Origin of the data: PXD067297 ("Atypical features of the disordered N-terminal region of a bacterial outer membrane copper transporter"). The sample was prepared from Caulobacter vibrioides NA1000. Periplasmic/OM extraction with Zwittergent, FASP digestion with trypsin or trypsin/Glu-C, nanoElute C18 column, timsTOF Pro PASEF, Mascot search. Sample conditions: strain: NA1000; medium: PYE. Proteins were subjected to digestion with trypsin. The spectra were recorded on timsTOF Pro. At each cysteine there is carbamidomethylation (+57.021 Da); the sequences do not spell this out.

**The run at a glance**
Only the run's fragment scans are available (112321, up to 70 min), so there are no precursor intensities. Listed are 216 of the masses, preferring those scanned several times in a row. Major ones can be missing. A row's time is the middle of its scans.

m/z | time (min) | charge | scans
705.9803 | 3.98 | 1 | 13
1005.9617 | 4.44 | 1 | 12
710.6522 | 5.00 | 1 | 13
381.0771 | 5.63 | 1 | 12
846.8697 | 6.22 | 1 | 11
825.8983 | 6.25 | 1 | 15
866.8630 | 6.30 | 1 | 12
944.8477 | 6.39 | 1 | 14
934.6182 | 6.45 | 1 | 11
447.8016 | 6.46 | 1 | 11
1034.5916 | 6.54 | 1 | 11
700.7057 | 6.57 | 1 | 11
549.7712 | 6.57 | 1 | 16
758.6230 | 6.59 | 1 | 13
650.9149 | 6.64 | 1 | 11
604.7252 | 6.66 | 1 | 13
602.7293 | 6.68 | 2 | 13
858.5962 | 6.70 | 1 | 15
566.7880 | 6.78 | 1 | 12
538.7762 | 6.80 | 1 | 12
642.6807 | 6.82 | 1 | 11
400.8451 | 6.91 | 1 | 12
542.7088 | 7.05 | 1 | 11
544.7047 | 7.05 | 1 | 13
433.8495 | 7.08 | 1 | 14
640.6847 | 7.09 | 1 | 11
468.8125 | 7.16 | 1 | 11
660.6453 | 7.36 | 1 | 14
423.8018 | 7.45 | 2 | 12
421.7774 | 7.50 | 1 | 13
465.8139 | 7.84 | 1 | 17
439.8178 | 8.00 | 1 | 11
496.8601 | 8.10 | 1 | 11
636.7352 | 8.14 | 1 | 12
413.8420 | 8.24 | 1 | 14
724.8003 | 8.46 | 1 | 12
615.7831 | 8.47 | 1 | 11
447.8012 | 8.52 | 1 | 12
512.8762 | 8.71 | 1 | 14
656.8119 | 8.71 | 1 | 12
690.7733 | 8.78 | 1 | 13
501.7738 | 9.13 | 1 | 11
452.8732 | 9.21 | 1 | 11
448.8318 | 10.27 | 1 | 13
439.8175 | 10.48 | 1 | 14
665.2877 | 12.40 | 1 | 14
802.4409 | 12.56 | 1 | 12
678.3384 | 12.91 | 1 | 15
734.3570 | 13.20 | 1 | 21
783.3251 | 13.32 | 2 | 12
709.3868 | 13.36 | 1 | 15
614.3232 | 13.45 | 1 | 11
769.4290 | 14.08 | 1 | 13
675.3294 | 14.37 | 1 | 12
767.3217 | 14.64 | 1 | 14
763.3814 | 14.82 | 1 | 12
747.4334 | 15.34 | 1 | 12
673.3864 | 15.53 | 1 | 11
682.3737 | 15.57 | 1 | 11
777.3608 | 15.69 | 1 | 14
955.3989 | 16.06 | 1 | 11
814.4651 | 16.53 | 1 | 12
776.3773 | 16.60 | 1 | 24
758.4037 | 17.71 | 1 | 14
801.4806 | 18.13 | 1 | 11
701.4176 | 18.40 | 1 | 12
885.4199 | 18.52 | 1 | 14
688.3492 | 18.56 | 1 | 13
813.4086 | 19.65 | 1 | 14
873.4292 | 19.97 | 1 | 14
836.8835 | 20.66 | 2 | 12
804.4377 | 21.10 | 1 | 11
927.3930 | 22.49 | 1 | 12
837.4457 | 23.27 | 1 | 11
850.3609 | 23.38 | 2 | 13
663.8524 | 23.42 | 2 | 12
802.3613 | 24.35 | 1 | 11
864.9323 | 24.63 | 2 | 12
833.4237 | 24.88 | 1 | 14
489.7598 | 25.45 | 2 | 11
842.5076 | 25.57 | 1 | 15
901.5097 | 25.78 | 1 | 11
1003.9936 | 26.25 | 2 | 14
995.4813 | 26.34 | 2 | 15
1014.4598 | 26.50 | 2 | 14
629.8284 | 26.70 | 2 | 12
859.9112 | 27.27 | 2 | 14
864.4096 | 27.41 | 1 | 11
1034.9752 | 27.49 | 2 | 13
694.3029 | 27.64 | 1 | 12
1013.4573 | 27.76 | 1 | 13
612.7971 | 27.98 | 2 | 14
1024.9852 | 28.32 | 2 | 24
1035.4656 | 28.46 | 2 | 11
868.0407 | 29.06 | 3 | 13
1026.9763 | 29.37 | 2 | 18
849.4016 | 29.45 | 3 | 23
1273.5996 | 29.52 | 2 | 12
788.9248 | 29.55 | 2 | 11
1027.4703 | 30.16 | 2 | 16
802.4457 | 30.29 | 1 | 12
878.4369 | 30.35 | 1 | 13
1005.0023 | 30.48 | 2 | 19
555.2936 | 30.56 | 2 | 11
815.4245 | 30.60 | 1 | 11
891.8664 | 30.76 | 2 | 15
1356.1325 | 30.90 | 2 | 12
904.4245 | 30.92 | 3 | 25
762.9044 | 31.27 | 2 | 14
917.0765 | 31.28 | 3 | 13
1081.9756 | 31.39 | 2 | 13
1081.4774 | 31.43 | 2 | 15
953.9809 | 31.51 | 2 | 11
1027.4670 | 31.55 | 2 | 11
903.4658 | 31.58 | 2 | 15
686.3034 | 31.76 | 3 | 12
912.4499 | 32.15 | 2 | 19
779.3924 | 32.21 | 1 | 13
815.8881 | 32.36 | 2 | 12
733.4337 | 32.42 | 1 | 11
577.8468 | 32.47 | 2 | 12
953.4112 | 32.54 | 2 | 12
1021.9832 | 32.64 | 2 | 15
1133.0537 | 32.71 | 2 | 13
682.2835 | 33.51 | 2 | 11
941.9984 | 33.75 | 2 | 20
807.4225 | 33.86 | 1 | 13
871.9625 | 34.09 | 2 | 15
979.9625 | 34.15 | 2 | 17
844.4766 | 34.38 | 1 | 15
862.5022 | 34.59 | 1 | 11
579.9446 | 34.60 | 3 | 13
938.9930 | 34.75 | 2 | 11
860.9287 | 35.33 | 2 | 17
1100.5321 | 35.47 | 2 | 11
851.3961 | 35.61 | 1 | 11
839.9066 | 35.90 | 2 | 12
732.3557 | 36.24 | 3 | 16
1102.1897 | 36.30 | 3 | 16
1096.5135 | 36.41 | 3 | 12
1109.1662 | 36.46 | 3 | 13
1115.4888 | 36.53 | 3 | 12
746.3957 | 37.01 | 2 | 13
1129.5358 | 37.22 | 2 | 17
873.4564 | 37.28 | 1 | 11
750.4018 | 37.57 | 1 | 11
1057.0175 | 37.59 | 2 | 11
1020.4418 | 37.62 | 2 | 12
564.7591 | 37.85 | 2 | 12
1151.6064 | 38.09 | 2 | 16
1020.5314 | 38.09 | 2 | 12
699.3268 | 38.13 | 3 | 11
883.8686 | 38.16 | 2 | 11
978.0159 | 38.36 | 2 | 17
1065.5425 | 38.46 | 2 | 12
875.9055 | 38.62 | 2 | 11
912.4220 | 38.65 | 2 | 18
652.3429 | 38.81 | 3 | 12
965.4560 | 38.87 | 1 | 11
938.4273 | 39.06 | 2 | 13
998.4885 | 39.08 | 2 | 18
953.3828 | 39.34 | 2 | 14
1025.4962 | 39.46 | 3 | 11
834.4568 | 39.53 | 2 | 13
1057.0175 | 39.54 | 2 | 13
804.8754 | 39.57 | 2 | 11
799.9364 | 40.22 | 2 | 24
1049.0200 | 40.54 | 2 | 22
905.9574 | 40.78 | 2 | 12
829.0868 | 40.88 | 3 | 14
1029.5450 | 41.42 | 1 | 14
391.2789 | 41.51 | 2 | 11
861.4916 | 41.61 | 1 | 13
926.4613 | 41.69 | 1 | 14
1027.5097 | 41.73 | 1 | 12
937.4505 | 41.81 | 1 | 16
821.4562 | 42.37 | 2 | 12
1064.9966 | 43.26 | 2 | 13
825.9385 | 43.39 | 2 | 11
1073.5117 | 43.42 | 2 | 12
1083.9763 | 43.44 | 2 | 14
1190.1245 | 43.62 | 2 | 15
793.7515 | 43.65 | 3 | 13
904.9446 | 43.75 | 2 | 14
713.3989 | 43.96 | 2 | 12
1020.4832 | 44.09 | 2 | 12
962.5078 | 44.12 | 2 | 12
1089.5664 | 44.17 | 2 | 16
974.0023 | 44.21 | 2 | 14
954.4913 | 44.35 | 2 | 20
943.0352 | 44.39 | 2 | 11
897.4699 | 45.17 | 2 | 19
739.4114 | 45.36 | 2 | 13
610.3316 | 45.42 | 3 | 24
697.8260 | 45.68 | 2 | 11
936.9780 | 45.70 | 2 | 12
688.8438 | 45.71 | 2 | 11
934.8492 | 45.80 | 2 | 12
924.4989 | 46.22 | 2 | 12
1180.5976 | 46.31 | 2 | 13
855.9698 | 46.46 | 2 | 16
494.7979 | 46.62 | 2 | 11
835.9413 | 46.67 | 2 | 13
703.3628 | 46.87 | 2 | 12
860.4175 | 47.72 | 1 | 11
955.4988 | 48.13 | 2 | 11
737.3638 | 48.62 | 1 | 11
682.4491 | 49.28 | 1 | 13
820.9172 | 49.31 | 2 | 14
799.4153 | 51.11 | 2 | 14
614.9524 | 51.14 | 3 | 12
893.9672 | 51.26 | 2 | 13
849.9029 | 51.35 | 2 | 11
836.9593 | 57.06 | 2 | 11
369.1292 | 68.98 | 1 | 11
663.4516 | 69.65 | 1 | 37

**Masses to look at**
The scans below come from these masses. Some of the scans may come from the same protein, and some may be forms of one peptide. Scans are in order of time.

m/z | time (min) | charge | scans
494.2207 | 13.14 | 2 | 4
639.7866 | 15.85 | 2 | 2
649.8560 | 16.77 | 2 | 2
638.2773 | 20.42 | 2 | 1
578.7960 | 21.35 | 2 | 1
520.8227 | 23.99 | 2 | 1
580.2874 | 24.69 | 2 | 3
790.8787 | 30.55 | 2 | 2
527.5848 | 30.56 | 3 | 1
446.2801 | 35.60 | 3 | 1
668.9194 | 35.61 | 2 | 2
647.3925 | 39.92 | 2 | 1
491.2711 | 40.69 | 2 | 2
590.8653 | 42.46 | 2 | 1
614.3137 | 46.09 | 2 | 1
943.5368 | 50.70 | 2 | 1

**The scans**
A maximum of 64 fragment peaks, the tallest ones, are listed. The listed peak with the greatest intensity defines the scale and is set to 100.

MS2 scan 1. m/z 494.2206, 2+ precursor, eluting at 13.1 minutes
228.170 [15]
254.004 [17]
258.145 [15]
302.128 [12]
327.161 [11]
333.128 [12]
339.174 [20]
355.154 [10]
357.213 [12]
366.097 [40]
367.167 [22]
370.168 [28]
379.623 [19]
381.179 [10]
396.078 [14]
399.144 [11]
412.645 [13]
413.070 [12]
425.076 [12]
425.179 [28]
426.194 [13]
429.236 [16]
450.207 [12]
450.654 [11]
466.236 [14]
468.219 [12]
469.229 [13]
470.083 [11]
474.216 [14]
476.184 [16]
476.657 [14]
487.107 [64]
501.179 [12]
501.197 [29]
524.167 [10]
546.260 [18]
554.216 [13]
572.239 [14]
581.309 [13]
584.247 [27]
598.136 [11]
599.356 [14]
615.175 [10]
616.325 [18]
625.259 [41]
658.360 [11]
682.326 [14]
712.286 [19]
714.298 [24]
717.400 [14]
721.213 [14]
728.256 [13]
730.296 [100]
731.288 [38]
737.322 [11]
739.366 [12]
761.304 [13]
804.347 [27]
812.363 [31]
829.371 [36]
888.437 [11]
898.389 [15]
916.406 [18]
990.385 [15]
Fragment assignments:
| m/z | ion |
|---|---|
| 501.197 | y4 |
| 572.239 | y5 +A |
| 730.296 | y7 +SA |
| 829.371 | y8 +V |
| 916.406 | y9 +S |
| 258.145 | b3 +ASV |
| 554.216 | y5-H2O |
| 625.259 | y6-H2O |
| 712.286 | y7-H2O |
| 898.389 | y9-H2O |
| 327.161 | b4-H2O |
| 425.179 | internal AHTD |
Assignment: ASVSAAHTDE
Reliability: almost certain
From: Serine palmitoyltransferase (spt, A0A0H3C7E9)

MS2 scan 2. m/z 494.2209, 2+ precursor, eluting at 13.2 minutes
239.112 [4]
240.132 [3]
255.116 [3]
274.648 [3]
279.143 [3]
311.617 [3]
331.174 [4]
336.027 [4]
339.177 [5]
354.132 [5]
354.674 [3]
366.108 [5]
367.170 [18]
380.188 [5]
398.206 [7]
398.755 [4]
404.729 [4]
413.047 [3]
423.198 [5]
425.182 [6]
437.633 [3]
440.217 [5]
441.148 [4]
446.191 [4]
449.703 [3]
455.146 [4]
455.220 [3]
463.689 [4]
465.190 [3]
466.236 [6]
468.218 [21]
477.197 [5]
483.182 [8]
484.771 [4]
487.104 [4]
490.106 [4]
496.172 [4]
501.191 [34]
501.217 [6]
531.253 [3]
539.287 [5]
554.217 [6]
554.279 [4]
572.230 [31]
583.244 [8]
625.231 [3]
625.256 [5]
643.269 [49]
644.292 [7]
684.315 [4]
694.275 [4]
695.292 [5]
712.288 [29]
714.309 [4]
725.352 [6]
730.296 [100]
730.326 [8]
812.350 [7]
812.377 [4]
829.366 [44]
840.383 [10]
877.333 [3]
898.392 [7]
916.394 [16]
Same precursor as scan 1 and at about the same time. Shared peaks include that scan's y4, y5, y7, y8 and y9.
Fragment assignments:
| m/z | ion |
|---|---|
| 501.191 | y4 |
| 572.230 | y5 +A |
| 643.269 | y6 +A |
| 730.296 | y7 +S |
| 829.366 | y8 +V |
| 916.394 | y9 +S |
| 725.352 | b8 |
| 840.383 | b9 +D |
| 483.182 | y4-H2O |
| 554.217 | y5-H2O |
| 625.256 | y6-H2O |
| 712.288 | y7-H2O |
| 898.392 | y9-H2O |
| 449.703 | y9-H2O 2+ |
| 240.132 | b3-H2O |
| 398.206 | b5-H2O |
| 239.112 | internal HT |
| 367.170 | internal SAAH |
Assignment: ASVSAAHTDE
Reliability: almost certain
From: Serine palmitoyltransferase (spt, A0A0H3C7E9)

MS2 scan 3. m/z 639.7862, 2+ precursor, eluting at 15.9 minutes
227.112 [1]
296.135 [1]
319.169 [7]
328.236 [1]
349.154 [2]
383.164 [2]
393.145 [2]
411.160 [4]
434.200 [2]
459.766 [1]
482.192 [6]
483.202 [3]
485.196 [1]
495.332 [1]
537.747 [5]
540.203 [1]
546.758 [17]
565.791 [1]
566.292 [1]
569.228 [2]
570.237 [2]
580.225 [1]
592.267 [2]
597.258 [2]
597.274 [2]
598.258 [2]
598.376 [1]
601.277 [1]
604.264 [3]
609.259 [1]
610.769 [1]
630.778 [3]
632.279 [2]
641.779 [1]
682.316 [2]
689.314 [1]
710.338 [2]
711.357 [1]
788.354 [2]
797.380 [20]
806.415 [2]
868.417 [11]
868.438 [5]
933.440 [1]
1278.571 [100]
Fragment assignments:
| m/z | ion |
|---|---|
| 319.169 | y3 +GSR |
| 434.200 | y4 +D |
| 597.258 | y5 +Y |
| 710.338 | y6 +I |
| 797.380 | y7 +S |
| 868.417 | y8 +A |
| 546.758 | y10 2+ +SH |
| 604.264 | y11 2+ +D |
| 411.160 | b4 |
| 482.192 | b5 +A |
| 569.228 | b6 +S |
| 682.316 | b7 +I |
| 580.225 | y5-NH3 |
| 537.747 | y10-H2O 2+ |
| 393.145 | b4-H2O |
| 383.164 | a4 |
| 630.778 | precursor-H2O 2+ |
| 1278.571 | precursor |
| 296.135 | internal SHA |
Assignment: ADSHASIYDGSR
Reliability: almost certain
From: Serine palmitoyltransferase (spt, A0A0H3C7E9)

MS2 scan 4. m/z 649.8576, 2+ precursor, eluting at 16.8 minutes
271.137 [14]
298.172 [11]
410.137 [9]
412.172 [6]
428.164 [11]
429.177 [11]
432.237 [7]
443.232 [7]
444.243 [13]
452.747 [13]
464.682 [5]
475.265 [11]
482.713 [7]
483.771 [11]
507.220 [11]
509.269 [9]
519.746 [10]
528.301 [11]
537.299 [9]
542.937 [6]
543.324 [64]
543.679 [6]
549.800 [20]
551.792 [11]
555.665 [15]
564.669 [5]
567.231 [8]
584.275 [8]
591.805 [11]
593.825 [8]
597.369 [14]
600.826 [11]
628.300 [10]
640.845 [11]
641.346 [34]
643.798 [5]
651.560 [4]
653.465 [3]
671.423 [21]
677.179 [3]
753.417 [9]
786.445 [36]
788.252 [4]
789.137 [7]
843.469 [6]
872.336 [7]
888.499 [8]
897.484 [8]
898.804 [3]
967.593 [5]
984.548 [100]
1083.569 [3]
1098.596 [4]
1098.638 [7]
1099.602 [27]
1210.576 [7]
Fragment assignments:
| m/z | ion |
|---|---|
| 543.324 | y5 |
| 671.423 | y6 +K |
| 786.445 | y7 +D |
| 444.243 | y8 2+ +T |
| 984.548 | y9 +P |
| 1098.596 | y10 +N |
| 549.800 | y10 2+ |
| 628.300 | b6 |
| 483.771 | b9 2+ +KPI |
| 591.805 | y11-NH3 2+ |
| 640.845 | precursor-H2O 2+ |
| 641.346 | precursor-NH3 2+ |
Assignment: VTNPTDKPITGR
Reliability: almost certain
From: Cytochrome c oxidase assembly protein CtaG (ctaG, A0A0H3CBS6)

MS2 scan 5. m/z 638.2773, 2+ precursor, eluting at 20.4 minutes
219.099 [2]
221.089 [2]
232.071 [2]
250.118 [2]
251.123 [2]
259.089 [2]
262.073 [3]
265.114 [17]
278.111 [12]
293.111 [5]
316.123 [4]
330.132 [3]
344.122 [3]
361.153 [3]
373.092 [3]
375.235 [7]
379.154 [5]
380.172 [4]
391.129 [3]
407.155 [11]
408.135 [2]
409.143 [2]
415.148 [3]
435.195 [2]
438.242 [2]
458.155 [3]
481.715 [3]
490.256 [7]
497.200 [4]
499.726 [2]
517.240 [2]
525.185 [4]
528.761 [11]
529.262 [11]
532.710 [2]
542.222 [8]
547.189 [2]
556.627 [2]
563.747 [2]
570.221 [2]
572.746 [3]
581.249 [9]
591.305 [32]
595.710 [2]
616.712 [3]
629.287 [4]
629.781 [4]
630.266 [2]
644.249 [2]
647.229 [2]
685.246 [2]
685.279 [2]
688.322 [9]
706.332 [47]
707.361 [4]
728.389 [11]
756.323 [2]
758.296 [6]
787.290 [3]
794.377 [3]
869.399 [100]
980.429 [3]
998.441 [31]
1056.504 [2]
Fragment assignments:
| m/z | ion |
|---|---|
| 375.235 | y3 +TVR |
| 490.256 | y4 +D |
| 591.305 | y5 +T |
| 706.332 | y6 +D |
| 869.399 | y7 +Y |
| 998.441 | y8 +E |
| 499.726 | y8 2+ |
| 581.249 | y9 2+ +Y |
| 278.111 | b3 +GGY |
| 407.155 | b4 +E |
| 570.221 | b5 +Y |
| 685.246 | b6 +D |
| 688.322 | y6-H2O |
| 980.429 | y8-H2O |
| 572.746 | y9-NH3 2+ |
| 250.118 | a3 |
| 542.222 | a5 |
| 293.111 | internal YE |
Assignment: GGYEYDTDTVR
Reliability: almost certain
From: Protease II PtrB (ptrB, A0A0H3C724)

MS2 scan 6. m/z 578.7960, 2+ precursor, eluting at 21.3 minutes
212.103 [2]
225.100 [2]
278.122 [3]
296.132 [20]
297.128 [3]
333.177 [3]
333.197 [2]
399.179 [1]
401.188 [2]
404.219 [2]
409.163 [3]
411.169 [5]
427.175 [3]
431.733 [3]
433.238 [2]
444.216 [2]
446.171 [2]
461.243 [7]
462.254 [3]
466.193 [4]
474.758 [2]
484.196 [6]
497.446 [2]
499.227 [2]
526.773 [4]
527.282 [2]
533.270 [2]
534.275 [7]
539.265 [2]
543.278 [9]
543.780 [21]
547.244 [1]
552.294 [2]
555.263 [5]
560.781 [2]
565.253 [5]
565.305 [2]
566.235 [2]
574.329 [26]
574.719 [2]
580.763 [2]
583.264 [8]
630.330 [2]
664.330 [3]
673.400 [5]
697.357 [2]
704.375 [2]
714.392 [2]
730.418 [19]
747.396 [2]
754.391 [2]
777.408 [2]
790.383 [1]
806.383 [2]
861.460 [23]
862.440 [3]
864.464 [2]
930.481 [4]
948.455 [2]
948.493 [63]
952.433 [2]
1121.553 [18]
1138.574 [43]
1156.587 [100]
Fragment assignments:
| m/z | ion |
|---|---|
| 461.243 | y5 |
| 574.329 | y6 +L |
| 673.400 | y7 +V |
| 730.418 | y8 +G |
| 861.460 | y9 +M |
| 948.493 | y10 +S |
| 543.278 | y11 2+ +H |
| 296.132 | b3 +AHS |
| 427.175 | b4 +M |
| 484.196 | b5 +G |
| 583.264 | b6 +V |
| 444.216 | y5-NH3 |
| 930.481 | y10-H2O |
| 534.275 | y11-H2O 2+ |
| 278.122 | b3-H2O |
| 409.163 | b4-H2O |
| 565.253 | b6-H2O |
| 399.179 | a4 |
| 1156.587 | precursor |
| 225.100 | internal HS |
Assignment: AHSMGVLGATGR
Reliability: almost certain
From: Serine palmitoyltransferase (spt, A0A0H3C7E9)

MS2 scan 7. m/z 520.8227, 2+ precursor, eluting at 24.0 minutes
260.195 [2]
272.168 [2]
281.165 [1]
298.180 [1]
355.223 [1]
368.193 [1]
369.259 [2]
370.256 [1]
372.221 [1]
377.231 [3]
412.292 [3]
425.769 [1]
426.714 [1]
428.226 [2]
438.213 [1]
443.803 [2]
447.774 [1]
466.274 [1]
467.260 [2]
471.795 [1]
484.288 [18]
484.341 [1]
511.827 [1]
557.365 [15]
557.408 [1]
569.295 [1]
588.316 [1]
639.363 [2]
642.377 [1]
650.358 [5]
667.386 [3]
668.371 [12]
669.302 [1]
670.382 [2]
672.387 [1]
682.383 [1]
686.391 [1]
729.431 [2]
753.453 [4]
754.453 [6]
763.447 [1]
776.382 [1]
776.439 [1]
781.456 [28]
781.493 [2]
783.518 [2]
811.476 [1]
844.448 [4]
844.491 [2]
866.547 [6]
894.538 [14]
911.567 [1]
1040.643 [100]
Fragment assignments:
| m/z | ion |
|---|---|
| 260.195 | y2 +IK |
| 557.365 | y5 +PSL |
| 672.387 | y6 +D |
| 369.259 | b3 +VLR |
| 484.288 | b4 +D |
| 668.371 | b6 +PS |
| 781.456 | b7 +L |
| 894.538 | b8 +I |
| 447.774 | b8 2+ |
| 811.476 | y7-NH3 |
| 466.274 | b4-H2O |
| 467.260 | b4-NH3 |
| 650.358 | b6-H2O |
| 763.447 | b7-H2O |
| 866.547 | a8 |
| 511.827 | precursor-H2O 2+ |
| 1040.643 | precursor |
Assignment: VLRDPSLIK
Reliability: almost certain
From: Protease II PtrB (ptrB, A0A0H3C724)

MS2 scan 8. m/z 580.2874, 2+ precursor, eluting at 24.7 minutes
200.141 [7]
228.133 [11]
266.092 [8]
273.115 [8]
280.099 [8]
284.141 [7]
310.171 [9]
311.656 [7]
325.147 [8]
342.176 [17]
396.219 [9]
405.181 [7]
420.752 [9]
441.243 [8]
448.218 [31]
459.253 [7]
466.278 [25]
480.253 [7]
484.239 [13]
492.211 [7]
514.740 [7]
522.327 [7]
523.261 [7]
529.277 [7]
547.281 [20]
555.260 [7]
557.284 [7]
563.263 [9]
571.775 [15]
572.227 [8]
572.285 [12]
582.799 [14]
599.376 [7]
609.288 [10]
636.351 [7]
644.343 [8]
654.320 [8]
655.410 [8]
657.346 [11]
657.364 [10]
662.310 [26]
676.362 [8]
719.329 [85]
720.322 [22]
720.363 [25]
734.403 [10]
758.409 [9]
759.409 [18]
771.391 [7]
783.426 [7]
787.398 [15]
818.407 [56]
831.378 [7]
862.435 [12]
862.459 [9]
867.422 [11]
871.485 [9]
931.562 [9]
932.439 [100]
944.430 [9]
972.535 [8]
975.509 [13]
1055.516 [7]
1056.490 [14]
Fragment assignments:
| m/z | ion |
|---|---|
| 448.218 | y4 |
| 547.281 | y5 +V |
| 662.310 | y6 +D |
| 719.329 | y7 +G |
| 818.407 | y8 +V |
| 932.439 | y9 +N |
| 523.261 | y10 2+ +L |
| 228.133 | b2 +NL |
| 342.176 | b3 +N |
| 441.243 | b4 +V |
| 273.115 | y2-NH3 |
| 529.277 | y5-H2O |
| 325.147 | b3-NH3 |
| 480.253 | b5-H2O |
| 200.141 | a2 |
| 571.775 | precursor-NH3 2+ |
Assignment: NLNVGDVTGDR
Reliability: almost certain
From: Cobalt-zinc-cadmium resistance protein czcB (CCNA_02472, A0A0H3CAR0)

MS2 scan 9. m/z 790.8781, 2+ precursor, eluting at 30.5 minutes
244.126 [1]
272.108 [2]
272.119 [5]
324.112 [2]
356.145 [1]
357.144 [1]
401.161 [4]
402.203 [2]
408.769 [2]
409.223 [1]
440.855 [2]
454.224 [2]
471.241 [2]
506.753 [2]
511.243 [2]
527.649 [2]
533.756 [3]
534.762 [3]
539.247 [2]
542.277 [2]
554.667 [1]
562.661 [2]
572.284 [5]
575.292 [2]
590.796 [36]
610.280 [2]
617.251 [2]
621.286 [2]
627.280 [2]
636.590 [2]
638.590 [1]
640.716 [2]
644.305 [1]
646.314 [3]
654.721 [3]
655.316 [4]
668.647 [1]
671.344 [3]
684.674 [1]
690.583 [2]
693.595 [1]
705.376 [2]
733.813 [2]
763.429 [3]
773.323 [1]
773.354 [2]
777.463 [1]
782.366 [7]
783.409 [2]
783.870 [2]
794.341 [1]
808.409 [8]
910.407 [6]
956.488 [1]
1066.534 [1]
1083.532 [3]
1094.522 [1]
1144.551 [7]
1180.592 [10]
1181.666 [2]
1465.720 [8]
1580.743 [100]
Fragment assignments:
| m/z | ion |
|---|---|
| 409.223 | y3 +AYR |
| 572.284 | y4 +Y |
| 671.344 | y5 +V |
| 808.409 | y6 +H |
| 1083.532 | y8 +QF |
| 542.277 | y8 2+ |
| 1180.592 | y9 +P |
| 590.796 | y9 2+ |
| 655.316 | y10 2+ +E |
| 1465.720 | y12 +GV |
| 272.119 | b3 +DGV |
| 401.161 | b4 +E |
| 773.354 | b7 +PQF |
| 910.407 | b8 +H |
| 533.756 | y8-NH3 2+ |
| 646.314 | y10-H2O 2+ |
| 244.126 | a3 |
| 782.366 | precursor-NH3 2+ |
| 1580.743 | precursor |
Assignment: DGVEPQFHVYAYR
Reliability: almost certain
From: Cobalt-zinc-cadmium resistance protein czcB (CCNA_02472, A0A0H3CAR0)

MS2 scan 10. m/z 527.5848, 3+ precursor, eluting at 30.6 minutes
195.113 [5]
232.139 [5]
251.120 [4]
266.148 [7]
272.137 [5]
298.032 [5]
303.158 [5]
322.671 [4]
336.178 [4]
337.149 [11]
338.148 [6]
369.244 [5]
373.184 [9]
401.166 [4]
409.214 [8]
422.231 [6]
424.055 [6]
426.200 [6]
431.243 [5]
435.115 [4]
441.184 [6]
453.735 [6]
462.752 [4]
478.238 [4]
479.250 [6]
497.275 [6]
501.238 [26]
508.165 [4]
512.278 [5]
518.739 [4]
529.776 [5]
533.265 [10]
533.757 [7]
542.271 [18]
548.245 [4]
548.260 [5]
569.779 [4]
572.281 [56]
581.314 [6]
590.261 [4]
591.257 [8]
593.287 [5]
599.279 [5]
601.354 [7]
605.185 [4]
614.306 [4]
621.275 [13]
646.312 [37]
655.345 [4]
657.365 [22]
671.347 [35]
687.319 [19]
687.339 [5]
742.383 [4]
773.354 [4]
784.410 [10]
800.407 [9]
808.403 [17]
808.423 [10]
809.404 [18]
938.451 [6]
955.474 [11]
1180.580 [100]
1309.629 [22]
The same neutral mass as scan 9, at another charge and at about the same time. Shared peaks include scan 9's b4, b7, y3, y4, y5, y6, y8 2+ and y9.
Fragment assignments:
| m/z | ion |
|---|---|
| 409.214 | y3 +AYR |
| 572.281 | y4 +Y |
| 671.347 | y5 +V |
| 336.178 | y5 2+ |
| 808.403 | y6 +H |
| 955.474 | y7 +F |
| 478.238 | y7 2+ |
| 542.271 | y8 2+ +Q |
| 1180.580 | y9 +P |
| 1309.629 | y10 +E |
| 401.166 | b4 |
| 773.354 | b7 +PQF |
| 938.451 | y7-NH3 |
| 533.757 | y8-NH3 2+ |
| 646.312 | y10-H2O 2+ |
| 373.184 | internal PQF |
Assignment: DGVEPQFHVYAYR
Reliability: almost certain
From: Cobalt-zinc-cadmium resistance protein czcB (CCNA_02472, A0A0H3CAR0)

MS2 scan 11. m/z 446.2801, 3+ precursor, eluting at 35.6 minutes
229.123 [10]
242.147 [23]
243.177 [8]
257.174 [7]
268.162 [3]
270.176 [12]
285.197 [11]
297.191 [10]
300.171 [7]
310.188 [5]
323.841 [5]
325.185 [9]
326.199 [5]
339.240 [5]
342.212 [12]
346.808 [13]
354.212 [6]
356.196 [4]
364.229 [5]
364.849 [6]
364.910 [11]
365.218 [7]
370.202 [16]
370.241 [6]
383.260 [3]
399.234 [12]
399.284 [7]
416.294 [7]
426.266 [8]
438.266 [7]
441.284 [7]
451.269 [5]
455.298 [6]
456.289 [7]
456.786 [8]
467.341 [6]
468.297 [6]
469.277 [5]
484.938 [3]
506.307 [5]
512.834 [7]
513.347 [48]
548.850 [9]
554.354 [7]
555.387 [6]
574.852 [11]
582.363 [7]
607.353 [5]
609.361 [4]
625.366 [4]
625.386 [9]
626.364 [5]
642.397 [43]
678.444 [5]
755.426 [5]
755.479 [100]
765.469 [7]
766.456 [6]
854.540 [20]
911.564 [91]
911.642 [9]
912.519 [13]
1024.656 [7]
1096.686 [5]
Fragment assignments:
| m/z | ion |
|---|---|
| 416.294 | y3 +LKR |
| 513.347 | y4 +P |
| 642.397 | y5 +E |
| 755.479 | y6 +I |
| 854.540 | y7 +V |
| 911.564 | y8 +G |
| 456.289 | y8 2+ |
| 1024.656 | y9 +L |
| 512.834 | y9 2+ |
| 242.147 | b3 +IGA |
| 426.266 | b5 +AL |
| 582.363 | b7 +GV |
| 625.366 | y5-NH3 |
| 574.852 | y11-H2O 2+ |
| 339.240 | internal PLK |
Assignment: IGAALGVIEPLKR
Reliability: almost certain
From: Serine palmitoyltransferase (spt, A0A0H3C7E9)

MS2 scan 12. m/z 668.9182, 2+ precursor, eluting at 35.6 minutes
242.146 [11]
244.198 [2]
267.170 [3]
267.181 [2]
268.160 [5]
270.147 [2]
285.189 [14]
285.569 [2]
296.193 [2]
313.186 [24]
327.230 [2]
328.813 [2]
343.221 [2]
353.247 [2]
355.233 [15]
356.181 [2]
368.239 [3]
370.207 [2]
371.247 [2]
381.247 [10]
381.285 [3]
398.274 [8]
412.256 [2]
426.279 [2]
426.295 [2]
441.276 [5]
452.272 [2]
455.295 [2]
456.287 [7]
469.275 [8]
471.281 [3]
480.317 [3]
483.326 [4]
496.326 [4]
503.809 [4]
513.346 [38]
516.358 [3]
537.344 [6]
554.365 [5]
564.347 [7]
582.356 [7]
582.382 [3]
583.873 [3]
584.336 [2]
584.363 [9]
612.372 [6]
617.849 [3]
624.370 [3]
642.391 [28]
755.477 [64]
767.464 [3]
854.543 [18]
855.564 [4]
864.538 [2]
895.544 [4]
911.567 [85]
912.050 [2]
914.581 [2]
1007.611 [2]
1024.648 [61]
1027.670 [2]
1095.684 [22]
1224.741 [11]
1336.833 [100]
The same neutral mass as scan 11, at another charge and at about the same time. The peaks in common include scan 11's b7, y4, y5, y6, y7, y8, y8 2+ and y9.
Fragment assignments:
| m/z | ion |
|---|---|
| 513.346 | y4 |
| 642.391 | y5 +E |
| 755.477 | y6 +I |
| 854.543 | y7 +V |
| 911.567 | y8 +G |
| 456.287 | y8 2+ |
| 1024.648 | y9 +L |
| 1095.684 | y10 +A |
| 583.873 | y11 2+ +A |
| 612.372 | y12 2+ +G |
| 242.146 | b3 +IGA |
| 313.186 | b4 +A |
| 426.279 | b5 +L |
| 582.356 | b7 +GV |
| 496.326 | y4-NH3 |
| 1007.611 | y9-NH3 |
| 564.347 | b7-H2O |
| 285.189 | a4 |
| 398.274 | a5 |
| 554.365 | a7 |
| 1336.833 | precursor |
Assignment: IGAALGVIEPLKR
Reliability: almost certain
From: Serine palmitoyltransferase (spt, A0A0H3C7E9)

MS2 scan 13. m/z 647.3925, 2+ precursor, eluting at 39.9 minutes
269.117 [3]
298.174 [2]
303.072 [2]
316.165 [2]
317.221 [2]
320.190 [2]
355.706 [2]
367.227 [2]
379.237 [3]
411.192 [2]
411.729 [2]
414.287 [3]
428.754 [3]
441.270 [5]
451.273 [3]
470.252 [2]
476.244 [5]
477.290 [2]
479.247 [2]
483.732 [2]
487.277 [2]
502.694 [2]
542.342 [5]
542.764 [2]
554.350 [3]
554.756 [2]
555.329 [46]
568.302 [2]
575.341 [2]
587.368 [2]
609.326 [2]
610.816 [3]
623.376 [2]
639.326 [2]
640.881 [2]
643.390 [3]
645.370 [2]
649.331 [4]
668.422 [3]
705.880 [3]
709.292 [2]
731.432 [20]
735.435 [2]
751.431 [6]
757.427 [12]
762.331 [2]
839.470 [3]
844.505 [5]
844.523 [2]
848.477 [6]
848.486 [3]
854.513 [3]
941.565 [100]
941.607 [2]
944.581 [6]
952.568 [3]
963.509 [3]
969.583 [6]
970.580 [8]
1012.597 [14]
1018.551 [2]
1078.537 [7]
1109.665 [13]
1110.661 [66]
Fragment assignments:
| m/z | ion |
|---|---|
| 587.368 | y5 |
| 731.432 | y7 +SG |
| 844.505 | y8 +I |
| 941.565 | y9 +P |
| 1012.597 | y10 +A |
| 1109.665 | y11 +P |
| 555.329 | y11 2+ |
| 298.174 | internal PIS |
| 441.270 | internal VIVE |
Assignment: AIPAPISGVIVEK
Reliability: almost certain
From: Cobalt-zinc-cadmium resistance protein czcB (CCNA_02472, A0A0H3CAR0)

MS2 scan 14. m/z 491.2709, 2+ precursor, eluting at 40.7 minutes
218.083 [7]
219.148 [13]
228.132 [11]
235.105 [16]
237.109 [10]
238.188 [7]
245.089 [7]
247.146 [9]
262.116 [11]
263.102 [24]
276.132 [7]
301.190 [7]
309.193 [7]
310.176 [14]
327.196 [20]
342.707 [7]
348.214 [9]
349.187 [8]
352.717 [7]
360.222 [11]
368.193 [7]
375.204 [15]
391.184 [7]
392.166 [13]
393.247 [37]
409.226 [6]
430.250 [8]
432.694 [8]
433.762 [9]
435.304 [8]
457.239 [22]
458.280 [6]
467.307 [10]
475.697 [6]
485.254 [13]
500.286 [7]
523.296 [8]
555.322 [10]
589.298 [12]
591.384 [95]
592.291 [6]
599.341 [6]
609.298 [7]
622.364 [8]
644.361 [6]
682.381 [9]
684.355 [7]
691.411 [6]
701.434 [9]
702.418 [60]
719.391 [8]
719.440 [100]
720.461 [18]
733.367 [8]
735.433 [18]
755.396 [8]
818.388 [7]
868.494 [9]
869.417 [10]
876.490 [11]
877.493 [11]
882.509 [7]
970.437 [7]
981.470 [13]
Fragment assignments:
| m/z | ion |
|---|---|
| 393.247 | y3 +FVK |
| 591.384 | y5 +VV |
| 719.440 | y6 +Q |
| 360.222 | y6 2+ |
| 433.762 | y7 2+ +F |
| 263.102 | b2 +DF |
| 589.298 | b5 +QVV |
| 702.418 | y6-NH3 |
| 245.089 | b2-H2O |
| 235.105 | a2 |
| 228.132 | internal QV |
| 276.132 | internal FQ |
| 375.204 | internal FQV |
Assignment: DFQVVFVK
Reliability: highly likely
From: Cobalt-zinc-cadmium resistance protein czcB (CCNA_02472, A0A0H3CAR0)

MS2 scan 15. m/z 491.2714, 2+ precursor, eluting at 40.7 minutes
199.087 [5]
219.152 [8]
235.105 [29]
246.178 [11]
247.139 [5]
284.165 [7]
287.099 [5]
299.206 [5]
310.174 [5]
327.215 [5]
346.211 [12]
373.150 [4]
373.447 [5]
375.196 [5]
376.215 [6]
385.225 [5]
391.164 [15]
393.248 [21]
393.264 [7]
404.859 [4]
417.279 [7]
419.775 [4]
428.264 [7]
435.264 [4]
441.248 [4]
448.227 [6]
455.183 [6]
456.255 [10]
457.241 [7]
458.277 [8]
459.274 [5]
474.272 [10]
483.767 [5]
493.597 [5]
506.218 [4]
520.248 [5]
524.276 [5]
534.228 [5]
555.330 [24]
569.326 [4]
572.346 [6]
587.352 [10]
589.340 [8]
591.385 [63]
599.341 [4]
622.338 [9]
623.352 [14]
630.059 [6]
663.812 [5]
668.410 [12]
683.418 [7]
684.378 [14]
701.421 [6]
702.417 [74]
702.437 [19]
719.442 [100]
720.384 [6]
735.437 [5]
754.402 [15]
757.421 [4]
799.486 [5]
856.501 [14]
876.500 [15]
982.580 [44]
The same precursor as scan 14 and at about the same time. Shared peaks include scan 14's y3, y5 and y6.
Fragment assignments:
| m/z | ion |
|---|---|
| 246.178 | y2 +VK |
| 393.248 | y3 +F |
| 591.385 | y5 +VV |
| 719.442 | y6 +Q |
| 391.164 | b3 +DFQ |
| 702.417 | y6-NH3 |
| 373.150 | b3-H2O |
| 235.105 | a2 |
| 346.211 | internal VVF |
| 474.272 | internal FQVV |
Assignment: DFQVVFVK
Reliability: highly likely
From: Cobalt-zinc-cadmium resistance protein czcB (CCNA_02472, A0A0H3CAR0)

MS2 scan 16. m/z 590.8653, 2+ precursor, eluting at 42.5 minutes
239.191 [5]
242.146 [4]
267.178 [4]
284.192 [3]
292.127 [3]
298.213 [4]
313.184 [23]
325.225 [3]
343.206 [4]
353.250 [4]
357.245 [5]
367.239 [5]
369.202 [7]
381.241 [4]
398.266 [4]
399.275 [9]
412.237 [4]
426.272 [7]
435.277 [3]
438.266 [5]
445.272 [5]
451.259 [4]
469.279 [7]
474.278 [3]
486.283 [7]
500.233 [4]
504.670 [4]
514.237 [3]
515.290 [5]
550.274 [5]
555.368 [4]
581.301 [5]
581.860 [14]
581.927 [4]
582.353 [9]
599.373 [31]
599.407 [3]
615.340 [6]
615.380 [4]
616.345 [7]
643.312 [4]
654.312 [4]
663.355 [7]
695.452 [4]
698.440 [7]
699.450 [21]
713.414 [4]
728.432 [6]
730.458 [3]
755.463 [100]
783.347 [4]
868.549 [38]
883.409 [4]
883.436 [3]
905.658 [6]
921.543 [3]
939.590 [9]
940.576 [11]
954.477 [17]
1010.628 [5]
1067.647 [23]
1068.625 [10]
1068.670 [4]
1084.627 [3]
Against scan 11, the neutral mass is about 156.10 Da lighter. The peaks in common include that scan's b3, b5 and b7. Moved by the same mass: that scan's y4 to 357.245 (y3 here), y5 to 486.283 (y4 here), y6 to 599.373 (y5 here), y7 to 698.440 (y6 here), y8 to 755.463 (y7 here).
Fragment assignments:
| m/z | ion |
|---|---|
| 357.245 | y3 +PLK |
| 486.283 | y4 +E |
| 599.373 | y5 +I |
| 698.440 | y6 +V |
| 755.463 | y7 +G |
| 868.549 | y8 +L |
| 939.590 | y9 +A |
| 1010.628 | y10 +A |
| 1067.647 | y11 +G |
| 242.146 | b3 +IGA |
| 313.184 | b4 +A |
| 426.272 | b5 +L |
| 582.353 | b7 +GV |
| 695.452 | b8 +I |
| 921.543 | b10 +EP |
| 581.860 | precursor-H2O 2+ |
Assignment: IGAALGVIEPLK
Reliability: almost certain
From: Serine palmitoyltransferase (spt, A0A0H3C7E9)

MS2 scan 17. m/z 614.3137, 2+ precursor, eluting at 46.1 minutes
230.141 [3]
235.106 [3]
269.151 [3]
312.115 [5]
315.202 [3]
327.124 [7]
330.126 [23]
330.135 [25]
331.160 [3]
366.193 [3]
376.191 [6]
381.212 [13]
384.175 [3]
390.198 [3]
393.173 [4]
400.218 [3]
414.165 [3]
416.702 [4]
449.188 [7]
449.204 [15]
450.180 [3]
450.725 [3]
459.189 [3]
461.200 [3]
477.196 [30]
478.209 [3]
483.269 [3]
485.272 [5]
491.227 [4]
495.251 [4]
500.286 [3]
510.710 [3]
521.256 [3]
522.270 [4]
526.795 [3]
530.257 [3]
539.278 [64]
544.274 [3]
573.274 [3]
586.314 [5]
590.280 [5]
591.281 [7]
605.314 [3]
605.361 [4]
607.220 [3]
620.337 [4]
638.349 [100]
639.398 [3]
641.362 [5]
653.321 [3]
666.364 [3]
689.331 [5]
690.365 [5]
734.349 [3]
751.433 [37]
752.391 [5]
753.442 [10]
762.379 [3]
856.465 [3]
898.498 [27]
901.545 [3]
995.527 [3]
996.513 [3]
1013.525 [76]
Fragment assignments:
| m/z | ion |
|---|---|
| 381.212 | y3 +FSK |
| 539.278 | y5 +GT |
| 638.349 | y6 +V |
| 751.433 | y7 +I |
| 898.498 | y8 +F |
| 1013.525 | y9 +D |
| 330.126 | b3 +DVD |
| 477.196 | b4 +F |
| 590.280 | b5 +I |
| 620.337 | y6-H2O |
| 312.115 | b3-H2O |
| 459.189 | b4-H2O |
| 449.204 | a4 |
| 605.314 | precursor-H2O 2+ |
| 235.106 | internal FS |
| 393.173 | internal GTFS |
Assignment: DVDFIVGTFSK
Reliability: almost certain
From: Serine palmitoyltransferase (spt, A0A0H3C7E9)

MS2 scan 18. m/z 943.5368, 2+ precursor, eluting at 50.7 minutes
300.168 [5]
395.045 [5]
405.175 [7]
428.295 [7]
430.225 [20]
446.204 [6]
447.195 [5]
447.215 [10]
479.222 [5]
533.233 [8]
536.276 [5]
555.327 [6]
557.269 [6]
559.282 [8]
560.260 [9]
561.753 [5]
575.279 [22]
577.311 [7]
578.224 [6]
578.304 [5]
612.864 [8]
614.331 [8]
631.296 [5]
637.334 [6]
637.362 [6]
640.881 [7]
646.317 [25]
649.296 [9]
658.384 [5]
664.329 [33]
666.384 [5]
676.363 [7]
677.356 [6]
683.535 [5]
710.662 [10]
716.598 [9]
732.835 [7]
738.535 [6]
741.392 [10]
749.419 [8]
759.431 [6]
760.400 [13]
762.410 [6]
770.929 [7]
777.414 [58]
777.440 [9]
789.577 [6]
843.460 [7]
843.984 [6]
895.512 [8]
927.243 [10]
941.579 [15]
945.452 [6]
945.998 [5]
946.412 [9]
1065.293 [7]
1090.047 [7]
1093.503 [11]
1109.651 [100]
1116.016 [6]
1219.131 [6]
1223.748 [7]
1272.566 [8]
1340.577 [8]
Relative to scan 13, the neutral mass is about 592.29 Da heavier. Shared peaks include scan 13's y9, y11 and y11 2+.
Fragment assignments:
| m/z | ion |
|---|---|
| 941.579 | y9 |
| 1109.651 | y11 +PA |
| 555.327 | y11 2+ |
| 430.225 | b4 |
| 664.329 | b6 +YA |
| 777.414 | b7 +I |
| 770.929 | y15-NH3 2+ |
| 575.279 | b5-H2O |
| 646.317 | b6-H2O |
| 760.400 | b7-NH3 |
| 749.419 | a7 |
Assignment: SLQTYAIPAPISGVIVEK
Reliability: about even
From: Cobalt-zinc-cadmium resistance protein czcB (CCNA_02472, A0A0H3CAR0), if the peptide is right

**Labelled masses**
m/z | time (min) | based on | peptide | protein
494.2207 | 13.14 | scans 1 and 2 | ASVSAAHTDE | spt
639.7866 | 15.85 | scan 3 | ADSHASIYDGSR | spt
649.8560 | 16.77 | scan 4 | VTNPTDKPITGR | ctaG
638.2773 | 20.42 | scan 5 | GGYEYDTDTVR | ptrB
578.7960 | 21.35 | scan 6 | AHSMGVLGATGR | spt
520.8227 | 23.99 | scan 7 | VLRDPSLIK | ptrB
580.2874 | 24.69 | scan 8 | NLNVGDVTGDR | Cobalt-zinc-cadmium resistance protein czcB (A0A0H3CAR0)
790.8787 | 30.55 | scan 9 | DGVEPQFHVYAYR | Cobalt-zinc-cadmium resistance protein czcB (A0A0H3CAR0)
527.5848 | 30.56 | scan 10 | DGVEPQFHVYAYR | Cobalt-zinc-cadmium resistance protein czcB (A0A0H3CAR0)
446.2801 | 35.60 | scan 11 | IGAALGVIEPLKR | spt
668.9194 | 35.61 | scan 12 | IGAALGVIEPLKR | spt
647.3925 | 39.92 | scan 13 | AIPAPISGVIVEK | Cobalt-zinc-cadmium resistance protein czcB (A0A0H3CAR0)
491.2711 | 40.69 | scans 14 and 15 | DFQVVFVK | Cobalt-zinc-cadmium resistance protein czcB (A0A0H3CAR0)
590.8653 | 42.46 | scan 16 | IGAALGVIEPLK | spt
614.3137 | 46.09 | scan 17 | DVDFIVGTFSK | spt
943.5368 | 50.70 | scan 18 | SLQTYAIPAPISGVIVEK (uncertain) | Cobalt-zinc-cadmium resistance protein czcB (A0A0H3CAR0), if the peptide is right

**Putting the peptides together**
- Scans 1, 2, 3, 6, 11, 12, 16 and 17: 6 peptides of Serine palmitoyltransferase (spt, A0A0H3C7E9). These scans cover residues 134-145, 212-223, 234-244, 368-377 and 389-401 of its 404 residues.
- Scans 5 and 7: 2 peptides of Protease II PtrB (ptrB, A0A0H3C724). These scans cover residues 72-80 and 411-421 of its 730 residues.
- Scans 8, 9, 10, 13, 14 and 15: 4 peptides of Cobalt-zinc-cadmium resistance protein czcB (CCNA_02472, A0A0H3CAR0). These scans cover residues 69-81, 232-255 and 360-367 of its 420 residues. Scan 18 may belong here too.